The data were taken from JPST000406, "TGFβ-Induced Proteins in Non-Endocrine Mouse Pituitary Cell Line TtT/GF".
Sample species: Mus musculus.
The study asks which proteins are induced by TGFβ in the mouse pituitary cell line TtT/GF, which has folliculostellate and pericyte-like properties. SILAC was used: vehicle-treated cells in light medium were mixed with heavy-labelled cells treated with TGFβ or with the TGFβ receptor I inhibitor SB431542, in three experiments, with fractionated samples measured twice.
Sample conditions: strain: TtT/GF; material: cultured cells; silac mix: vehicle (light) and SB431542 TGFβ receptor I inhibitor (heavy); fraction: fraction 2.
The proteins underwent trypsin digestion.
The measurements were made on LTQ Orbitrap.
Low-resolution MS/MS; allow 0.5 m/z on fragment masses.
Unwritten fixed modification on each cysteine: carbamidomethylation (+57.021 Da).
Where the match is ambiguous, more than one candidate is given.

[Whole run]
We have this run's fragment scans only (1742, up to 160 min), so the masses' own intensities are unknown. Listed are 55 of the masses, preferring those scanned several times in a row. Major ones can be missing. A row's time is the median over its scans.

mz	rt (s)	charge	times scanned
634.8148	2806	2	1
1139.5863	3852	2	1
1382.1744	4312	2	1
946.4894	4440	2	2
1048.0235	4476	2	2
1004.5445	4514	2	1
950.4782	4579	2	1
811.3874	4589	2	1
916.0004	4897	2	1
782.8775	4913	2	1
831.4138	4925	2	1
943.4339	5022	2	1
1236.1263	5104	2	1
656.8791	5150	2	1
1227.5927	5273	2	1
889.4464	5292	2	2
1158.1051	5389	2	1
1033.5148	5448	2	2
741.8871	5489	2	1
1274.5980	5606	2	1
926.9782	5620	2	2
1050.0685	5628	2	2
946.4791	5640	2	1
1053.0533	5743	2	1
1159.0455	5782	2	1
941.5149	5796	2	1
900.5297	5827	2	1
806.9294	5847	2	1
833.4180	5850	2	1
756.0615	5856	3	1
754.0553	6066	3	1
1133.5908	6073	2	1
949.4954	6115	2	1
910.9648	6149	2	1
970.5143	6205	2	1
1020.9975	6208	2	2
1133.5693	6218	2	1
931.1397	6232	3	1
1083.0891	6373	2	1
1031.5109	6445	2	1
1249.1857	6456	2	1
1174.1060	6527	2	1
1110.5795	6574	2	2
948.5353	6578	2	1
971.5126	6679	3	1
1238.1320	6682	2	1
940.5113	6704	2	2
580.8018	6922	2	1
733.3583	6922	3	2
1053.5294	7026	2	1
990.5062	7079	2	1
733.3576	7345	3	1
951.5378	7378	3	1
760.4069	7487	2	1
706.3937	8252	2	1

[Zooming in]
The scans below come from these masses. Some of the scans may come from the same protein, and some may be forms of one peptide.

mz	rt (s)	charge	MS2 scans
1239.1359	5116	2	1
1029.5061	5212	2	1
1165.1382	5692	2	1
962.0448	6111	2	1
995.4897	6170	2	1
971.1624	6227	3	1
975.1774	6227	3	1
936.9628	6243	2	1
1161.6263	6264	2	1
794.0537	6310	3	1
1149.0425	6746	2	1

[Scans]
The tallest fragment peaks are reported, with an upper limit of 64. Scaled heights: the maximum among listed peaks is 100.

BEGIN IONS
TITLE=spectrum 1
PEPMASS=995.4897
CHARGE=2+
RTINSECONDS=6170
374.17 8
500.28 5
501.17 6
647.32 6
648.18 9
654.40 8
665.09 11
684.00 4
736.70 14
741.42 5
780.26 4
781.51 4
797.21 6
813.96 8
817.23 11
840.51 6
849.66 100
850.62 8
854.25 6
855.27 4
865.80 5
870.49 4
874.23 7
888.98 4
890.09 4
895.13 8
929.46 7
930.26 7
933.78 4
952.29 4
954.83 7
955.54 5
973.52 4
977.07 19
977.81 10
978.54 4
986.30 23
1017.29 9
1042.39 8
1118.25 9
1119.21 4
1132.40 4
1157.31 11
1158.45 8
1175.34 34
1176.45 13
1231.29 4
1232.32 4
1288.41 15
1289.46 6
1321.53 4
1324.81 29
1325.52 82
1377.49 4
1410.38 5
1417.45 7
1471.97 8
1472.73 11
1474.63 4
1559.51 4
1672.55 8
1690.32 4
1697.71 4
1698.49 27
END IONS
Matches:
#1 QYPEFPWSDVQAEIFK[+6.0201] (0.99)
Marked peaks: 849.66 (y14++), 1325.52 (y11), 1698.49 (y14), 986.30 (p-H2O++), 736.70 (y12++), 665.09 (b5), 1472.73 (y12), 1017.29 (b8-H2O), 648.18 (b5-NH3), 1042.39 (y9), 1672.55 (b14-H2O), 840.51 (y7), 647.32 (b5-H2O), 501.17 (b4-NH3), 500.28 (b4-H2O), 955.54 (y8), 741.42 (y6), 1559.51 (b13-H2O), 1232.32 (b10-NH3), 1132.40 (b9-H2O), 1377.49 (b11), 1231.29 (b10-H2O)

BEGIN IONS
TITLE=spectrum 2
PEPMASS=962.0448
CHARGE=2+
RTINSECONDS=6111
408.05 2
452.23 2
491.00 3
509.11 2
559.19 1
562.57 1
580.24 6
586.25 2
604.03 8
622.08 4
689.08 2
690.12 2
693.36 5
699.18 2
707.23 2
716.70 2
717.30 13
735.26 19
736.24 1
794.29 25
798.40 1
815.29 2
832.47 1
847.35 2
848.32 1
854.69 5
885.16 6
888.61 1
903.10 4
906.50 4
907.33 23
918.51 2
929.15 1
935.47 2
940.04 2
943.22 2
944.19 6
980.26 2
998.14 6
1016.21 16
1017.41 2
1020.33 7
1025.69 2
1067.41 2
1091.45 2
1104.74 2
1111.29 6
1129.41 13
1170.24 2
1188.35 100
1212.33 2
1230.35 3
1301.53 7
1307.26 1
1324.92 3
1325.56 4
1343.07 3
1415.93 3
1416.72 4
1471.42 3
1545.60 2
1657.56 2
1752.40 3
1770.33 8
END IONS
Matches:
#1 ITYEDLPAIITIQDAIK[+6.0201] (0.99)
Marked peaks: 1188.35 (y11), 794.29 (y7), 907.33 (y8), 735.26 (b6), 1016.21 (b9), 717.30 (b6-H2O), 1129.41 (b10), 604.03 (b5-H2O), 1020.33 (y9), 1301.53 (y12), 580.24 (y5), 1111.29 (b10-H2O), 885.16 (b8-H2O), 998.14 (b9-H2O), 693.36 (y6), 854.69 (y15++), 622.08 (b5), 903.10 (b8), 1416.72 (y13), 1325.56 (b12-H2O), 1471.42 (b13), 1230.35 (b11), 1545.60 (y14), 1212.33 (b11-H2O), 1017.41 (b9 isotope), 736.24 (b6 isotope)

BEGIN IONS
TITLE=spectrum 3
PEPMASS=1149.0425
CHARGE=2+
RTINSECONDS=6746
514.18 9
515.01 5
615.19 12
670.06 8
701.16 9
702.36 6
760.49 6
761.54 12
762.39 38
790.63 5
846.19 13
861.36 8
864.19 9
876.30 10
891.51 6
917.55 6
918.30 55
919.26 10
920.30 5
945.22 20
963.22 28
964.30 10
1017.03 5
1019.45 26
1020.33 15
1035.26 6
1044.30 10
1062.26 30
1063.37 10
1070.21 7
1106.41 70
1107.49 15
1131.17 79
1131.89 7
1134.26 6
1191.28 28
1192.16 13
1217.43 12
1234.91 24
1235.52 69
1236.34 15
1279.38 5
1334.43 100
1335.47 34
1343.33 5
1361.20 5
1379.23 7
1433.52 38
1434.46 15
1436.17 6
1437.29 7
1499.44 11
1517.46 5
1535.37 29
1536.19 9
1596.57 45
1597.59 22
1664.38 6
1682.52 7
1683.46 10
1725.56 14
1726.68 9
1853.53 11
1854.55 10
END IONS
Matches:
#1 WGEAGAEYVVESTGVFTTMEK[+6.0201] (0.99)
Marked peaks: 1334.43 (y12), 1106.41 (y10), 1235.52 (y11), 918.30 (y8), 1596.57 (y14), 762.39 (y6), 1433.52 (y13), 1335.47 (y12 isotope), 1062.26 (b10), 1535.37 (b15), 1191.28 (b11), 963.22 (b9), 1019.45 (y9), 1597.59 (y14 isotope), 945.22 (b9-H2O), 1020.33 (y9 isotope), 1236.34 (y11 isotope), 1107.49 (y10 isotope), 1434.46 (y13 isotope), 1725.56 (y15), 1192.16 (b11 isotope), 846.19 (b8-H2O), 615.19 (y5), 1217.43 (y11-H2O), 1853.53 (y17), 964.30 (b9 isotope), 1044.30 (b10-H2O), 919.26 (y8 isotope), 1063.37 (b10 isotope), 1854.55 (y17 isotope), 1726.68 (y15 isotope), 701.16 (b7), 1536.19 (b15 isotope), 864.19 (b8), 514.18 (y4), 861.36 (y7), 1682.52 (b16), 1379.23 (b13), 1664.38 (b16-H2O), 1517.46 (b15-H2O)

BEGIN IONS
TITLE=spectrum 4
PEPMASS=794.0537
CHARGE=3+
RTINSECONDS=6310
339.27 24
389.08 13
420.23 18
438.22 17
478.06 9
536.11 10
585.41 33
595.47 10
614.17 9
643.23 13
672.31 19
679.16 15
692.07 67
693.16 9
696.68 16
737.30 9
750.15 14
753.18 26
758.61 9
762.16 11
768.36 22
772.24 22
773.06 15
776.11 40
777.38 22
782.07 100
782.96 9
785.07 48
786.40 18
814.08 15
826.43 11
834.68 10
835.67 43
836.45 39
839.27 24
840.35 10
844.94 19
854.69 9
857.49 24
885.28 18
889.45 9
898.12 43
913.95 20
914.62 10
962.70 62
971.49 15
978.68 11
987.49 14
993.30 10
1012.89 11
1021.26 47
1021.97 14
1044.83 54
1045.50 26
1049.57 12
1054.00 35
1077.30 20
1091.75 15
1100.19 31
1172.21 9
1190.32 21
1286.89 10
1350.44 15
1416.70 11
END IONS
Matches:
#1 LCDFGVSGQLIDSMANSFVGTR[+6.0201] (0.99)
Marked peaks: 692.07 (b6), 1021.26 (b19++), 898.12 (b17++), 1054.00 (y20++), 585.41 (y5), 1100.19 (b21++), 339.27 (y3), 857.49 (y8), 768.36 (y7-H2O), 1190.32 (y11 or b11), 1077.30 (b10), 844.94 (y16++), 672.31 (y6), 420.23 (y4-H2O), 786.40 (y7), 438.22 (y4), 696.68 (b13++), 389.08 (b3), 1416.70 (y13), 536.11 (b4), 854.69 (b16++), 889.45 (b17-H2O++), 693.16 (b6 isotope)

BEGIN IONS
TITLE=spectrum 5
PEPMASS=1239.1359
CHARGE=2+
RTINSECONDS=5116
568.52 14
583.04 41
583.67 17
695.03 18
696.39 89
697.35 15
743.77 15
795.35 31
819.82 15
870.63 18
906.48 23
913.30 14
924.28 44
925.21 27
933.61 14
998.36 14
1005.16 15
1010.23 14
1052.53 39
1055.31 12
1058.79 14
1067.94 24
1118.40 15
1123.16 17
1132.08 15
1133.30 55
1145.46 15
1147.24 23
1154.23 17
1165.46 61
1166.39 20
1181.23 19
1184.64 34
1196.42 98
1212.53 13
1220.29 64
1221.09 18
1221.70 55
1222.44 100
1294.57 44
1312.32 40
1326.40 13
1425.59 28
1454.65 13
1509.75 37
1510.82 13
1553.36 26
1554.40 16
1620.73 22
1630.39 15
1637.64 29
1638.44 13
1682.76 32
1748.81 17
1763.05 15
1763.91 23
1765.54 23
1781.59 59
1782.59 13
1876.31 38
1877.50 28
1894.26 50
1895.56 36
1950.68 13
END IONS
Matches:
#1 TLQQLQQQSQELQEVLGETDR[+6.0201] (0.99)
Marked peaks: 696.39 (y6), 1165.46 (y10), 1781.59 (b15), 924.28 (y8), 1294.57 (y11), 583.04 (y5), 1312.32 (b11), 1052.53 (y9), 1509.75 (y13), 1682.76 (b14), 795.35 (y7), 1637.64 (y14), 1425.59 (b12), 925.21 (y8 isotope), 1067.94 (y18++), 1765.54 (y15), 1620.73 (y14-NH3), 1166.39 (y10 isotope), 1123.16 (y19-H2O++), 697.35 (y6 isotope), 1132.08 (y19++), 1510.82 (y13 isotope), 1782.59 (b15 isotope), 1055.31 (b9)

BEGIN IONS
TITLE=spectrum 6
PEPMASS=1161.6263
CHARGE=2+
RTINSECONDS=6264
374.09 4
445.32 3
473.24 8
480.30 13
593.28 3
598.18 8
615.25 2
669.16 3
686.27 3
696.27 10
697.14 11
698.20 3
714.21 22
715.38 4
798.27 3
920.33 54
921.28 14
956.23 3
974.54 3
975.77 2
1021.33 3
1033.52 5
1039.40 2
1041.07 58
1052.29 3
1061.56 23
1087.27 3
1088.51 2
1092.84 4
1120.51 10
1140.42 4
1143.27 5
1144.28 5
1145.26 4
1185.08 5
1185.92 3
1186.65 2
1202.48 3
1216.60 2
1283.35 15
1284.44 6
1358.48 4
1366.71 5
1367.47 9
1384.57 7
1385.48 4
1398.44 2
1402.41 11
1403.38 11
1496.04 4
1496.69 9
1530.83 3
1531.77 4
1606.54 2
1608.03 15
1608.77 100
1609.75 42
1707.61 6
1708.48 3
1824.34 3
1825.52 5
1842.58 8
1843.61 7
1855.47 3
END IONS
Matches:
#1 QLPEFVPLDYSIPTEIPVMK[+6.0201] (0.99)
Marked peaks: 1608.77 (y14), 1041.07 (y18++), 920.33 (y8), 1609.75 (y14 isotope), 714.21 (b6), 1283.35 (y11), 921.28 (y8 isotope), 480.30 (y4), 1403.38 (b12 isotope), 697.14 (b6-NH3), 1402.41 (b12), 696.27 (b6-H2O), 1120.51 (y10), 1842.58 (b16), 598.18 (b5-NH3), 1843.61 (b16 isotope), 1384.57 (b12-H2O), 1284.44 (y11 isotope), 1707.61 (y15), 1033.52 (y9), 715.38 (b6 isotope), 593.28 (y5), 1708.48 (y15 isotope), 686.27 (a6), 698.20 (b6-NH3 isotope), 1202.48 (b10), 1021.33 (b9-H2O), 1039.40 (b9), 1398.44 (y12), 615.25 (b5)

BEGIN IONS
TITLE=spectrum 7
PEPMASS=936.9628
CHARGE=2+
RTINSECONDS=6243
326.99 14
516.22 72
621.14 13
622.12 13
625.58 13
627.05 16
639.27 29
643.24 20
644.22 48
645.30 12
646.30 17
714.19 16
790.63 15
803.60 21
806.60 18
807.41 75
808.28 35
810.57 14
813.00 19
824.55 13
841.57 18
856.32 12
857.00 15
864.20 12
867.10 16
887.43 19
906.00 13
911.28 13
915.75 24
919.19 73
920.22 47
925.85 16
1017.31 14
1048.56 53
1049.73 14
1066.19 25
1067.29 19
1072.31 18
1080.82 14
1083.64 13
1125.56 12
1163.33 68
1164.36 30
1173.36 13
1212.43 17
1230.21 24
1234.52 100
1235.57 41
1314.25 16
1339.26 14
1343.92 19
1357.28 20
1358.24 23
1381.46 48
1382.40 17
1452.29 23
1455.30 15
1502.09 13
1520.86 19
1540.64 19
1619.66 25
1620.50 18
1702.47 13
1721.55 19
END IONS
Matches:
#1 FSADAFADQLYQYVTK[+6.0201] (0.99)
Marked peaks: 1234.52 (y10), 807.41 (y6), 516.22 (y4), 1163.33 (y9), 1048.56 (y8), 644.22 (y5), 1381.46 (y11), 1235.57 (y10 isotope), 808.28 (y6 isotope), 1164.36 (y9 isotope), 639.27 (b6), 1619.66 (b14), 1066.19 (b10), 1357.28 (b12), 1067.29 (b10 isotope), 1620.50 (b14 isotope), 1382.40 (y11 isotope), 1212.43 (b11-NH3), 1049.73 (y8 isotope), 621.14 (b6-H2O), 645.30 (y5 isotope)

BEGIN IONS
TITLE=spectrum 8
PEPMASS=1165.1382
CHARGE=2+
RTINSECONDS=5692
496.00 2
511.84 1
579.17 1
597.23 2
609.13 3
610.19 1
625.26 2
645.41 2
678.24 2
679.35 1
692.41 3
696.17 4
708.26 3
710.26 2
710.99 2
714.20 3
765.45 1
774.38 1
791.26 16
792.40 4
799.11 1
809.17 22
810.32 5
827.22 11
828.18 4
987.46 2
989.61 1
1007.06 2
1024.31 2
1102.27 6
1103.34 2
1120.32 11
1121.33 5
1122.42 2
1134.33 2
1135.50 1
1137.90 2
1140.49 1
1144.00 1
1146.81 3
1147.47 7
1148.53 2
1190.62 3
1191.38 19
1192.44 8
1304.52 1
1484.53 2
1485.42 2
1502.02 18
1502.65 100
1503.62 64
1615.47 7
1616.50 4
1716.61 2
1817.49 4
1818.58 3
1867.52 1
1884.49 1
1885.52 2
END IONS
Matches:
#1 LGEIVTTIPTIGFNVETVEYK[+6.0201] (0.99)
Marked peaks: 1502.65 (y13), 1503.62 (y13 isotope), 809.17 (b8-H2O), 1191.38 (y10), 1120.32 (b11-H2O), 827.22 (b8), 1192.44 (y10 isotope), 1615.47 (y14), 1121.33 (b11-H2O isotope), 810.32 (b8-H2O isotope), 1616.50 (y14 isotope), 828.18 (b8 isotope), 696.17 (b7-H2O), 714.20 (b7), 1134.33 (y9), 987.46 (y8), 1716.61 (y15), 1484.53 (y13-H2O), 1485.42 (y13-H2O isotope), 1135.50 (y9 isotope)

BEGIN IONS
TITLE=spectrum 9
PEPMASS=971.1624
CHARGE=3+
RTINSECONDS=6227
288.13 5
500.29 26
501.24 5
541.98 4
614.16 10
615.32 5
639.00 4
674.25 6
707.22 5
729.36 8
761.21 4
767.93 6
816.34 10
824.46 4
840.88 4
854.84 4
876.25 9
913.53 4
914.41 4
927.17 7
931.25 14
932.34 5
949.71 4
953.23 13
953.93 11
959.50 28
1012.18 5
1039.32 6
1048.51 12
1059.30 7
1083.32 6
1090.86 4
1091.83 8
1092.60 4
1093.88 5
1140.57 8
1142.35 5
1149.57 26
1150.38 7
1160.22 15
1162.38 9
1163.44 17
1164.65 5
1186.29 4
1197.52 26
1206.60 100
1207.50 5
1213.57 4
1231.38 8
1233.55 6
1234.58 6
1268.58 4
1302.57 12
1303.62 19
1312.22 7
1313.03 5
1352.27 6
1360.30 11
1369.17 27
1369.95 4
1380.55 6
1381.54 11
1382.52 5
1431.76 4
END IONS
Matches:
#1 KPSETQELVQQVLSLATQDSDNPDLR (0.99)
Marked peaks: 1206.60 (b22++), 1369.17 (b25++), 500.29 (y4), 1149.57 (b21++), 1197.52 (b22-H2O++), 1303.62 (b24-H2O++), 1160.22 (y10), 931.25 (y8), 1048.51 (b19++), 1360.30 (b25-H2O++), 816.34 (y7), 614.16 (y5), 876.25 (b16++), 729.36 (y6), 1140.57 (b10), 1091.83 (b20++), 1231.38 (y11), 1059.30 (y9), 927.17 (b17++), 288.13 (y2), 932.34 (y8 isotope), 501.24 (y4 isotope), 1142.35 (y10-H2O), 615.32 (y5 isotope), 1431.76 (y13), 1268.58 (b11), 840.88 (b15++)

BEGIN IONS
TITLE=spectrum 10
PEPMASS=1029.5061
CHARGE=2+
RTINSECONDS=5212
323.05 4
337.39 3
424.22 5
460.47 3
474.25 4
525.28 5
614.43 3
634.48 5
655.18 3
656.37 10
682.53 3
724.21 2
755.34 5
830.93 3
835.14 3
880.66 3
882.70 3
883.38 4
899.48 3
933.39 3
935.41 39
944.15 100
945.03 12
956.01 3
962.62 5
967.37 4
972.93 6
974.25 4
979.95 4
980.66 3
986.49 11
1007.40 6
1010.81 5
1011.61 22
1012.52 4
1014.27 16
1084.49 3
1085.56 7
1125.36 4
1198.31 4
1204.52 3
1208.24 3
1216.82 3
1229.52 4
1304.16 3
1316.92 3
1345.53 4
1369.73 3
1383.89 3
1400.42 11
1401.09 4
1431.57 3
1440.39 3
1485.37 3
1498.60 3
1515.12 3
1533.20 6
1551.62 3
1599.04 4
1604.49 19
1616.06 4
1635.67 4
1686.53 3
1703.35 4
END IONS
Matches:
#1 VAPADGFSDLAMQVMTSPSK[+6.0201] (0.99)
Marked peaks: 944.15 (y18++), 935.41 (y18-H2O++), 1604.49 (y15), 1014.27 (y9), 1400.42 (y13), 656.37 (y6), 1085.56 (y10), 525.28 (y5), 755.34 (y7), 424.22 (y4), 979.95 (y19++), 883.38 (y8)

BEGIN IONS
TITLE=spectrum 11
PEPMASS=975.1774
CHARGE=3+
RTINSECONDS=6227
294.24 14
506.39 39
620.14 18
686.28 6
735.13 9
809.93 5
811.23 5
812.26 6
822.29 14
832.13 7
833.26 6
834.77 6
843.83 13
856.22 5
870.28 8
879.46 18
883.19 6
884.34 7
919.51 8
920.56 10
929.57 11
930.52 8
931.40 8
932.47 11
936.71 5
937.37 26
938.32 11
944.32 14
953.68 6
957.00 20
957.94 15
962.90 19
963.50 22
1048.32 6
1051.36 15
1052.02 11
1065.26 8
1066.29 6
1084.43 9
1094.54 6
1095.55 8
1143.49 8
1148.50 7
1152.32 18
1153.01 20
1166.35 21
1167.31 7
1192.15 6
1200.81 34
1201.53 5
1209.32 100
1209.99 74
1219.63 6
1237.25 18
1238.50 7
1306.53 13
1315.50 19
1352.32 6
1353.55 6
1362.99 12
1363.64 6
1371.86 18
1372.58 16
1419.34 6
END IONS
Matches:
#1 K[+6.0201]PSETQELVQQVLSLATQDSDNPDLR[+6.0201] (0.99)
Marked peaks: 1209.32 (b22++), 506.39 (y4), 1200.81 (b22-H2O++), 937.37 (y8), 1166.35 (y10), 1153.01 (b21++), 1315.50 (b24++), 1237.25 (y11), 620.14 (y5), 879.46 (b16++), 1372.58 (b25++), 1051.36 (b19++), 822.29 (y7), 294.24 (y2), 843.83 (b15++), 1306.53 (b24-H2O++), 1362.99 (b25-H2O++), 938.32 (y8 isotope), 735.13 (y6), 919.51 (b8), 1143.49 (b21-H2O++), 1095.55 (b20++), 1065.26 (y9), 1238.50 (y22++), 1167.31 (y10 isotope), 1148.50 (y10-H2O), 1066.29 (y9 isotope), 953.68 (y17++), 1048.32 (y9-NH3)

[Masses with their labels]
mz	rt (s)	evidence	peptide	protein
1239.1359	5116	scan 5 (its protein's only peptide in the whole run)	TLQQLQQQSQELQEVLGETDR[+6.0201]	Tcirg1 (rests on one peptide)
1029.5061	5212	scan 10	VAPADGFSDLAMQVMTSPSK[+6.0201]	Glg1
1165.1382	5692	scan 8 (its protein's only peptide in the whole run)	LGEIVTTIPTIGFNVETVEYK[+6.0201]	Arf1 (or a close relative) (rests on one peptide)
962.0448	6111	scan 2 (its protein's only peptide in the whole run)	ITYEDLPAIITIQDAIK[+6.0201]	Xdh (rests on one peptide)
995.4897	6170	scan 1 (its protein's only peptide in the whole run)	QYPEFPWSDVQAEIFK[+6.0201]	Ttll12 (rests on one peptide)
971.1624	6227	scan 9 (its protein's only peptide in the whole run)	KPSETQELVQQVLSLATQDSDNPDLR	Ap2b1 (rests on one peptide)
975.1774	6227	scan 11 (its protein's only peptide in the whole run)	K[+6.0201]PSETQELVQQVLSLATQDSDNPDLR[+6.0201]	Ap2b1 (rests on one peptide)
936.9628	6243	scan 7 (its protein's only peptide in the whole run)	FSADAFADQLYQYVTK[+6.0201]	Alg2 (rests on one peptide)
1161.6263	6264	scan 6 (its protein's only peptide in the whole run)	QLPEFVPLDYSIPTEIPVMK[+6.0201]	Mrps30 (rests on one peptide)
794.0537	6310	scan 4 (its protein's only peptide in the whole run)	LCDFGVSGQLIDSMANSFVGTR[+6.0201]	Map2k1 (or a close relative) (rests on one peptide)
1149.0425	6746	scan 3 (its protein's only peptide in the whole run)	WGEAGAEYVVESTGVFTTMEK[+6.0201]	Gapdh (rests on one peptide)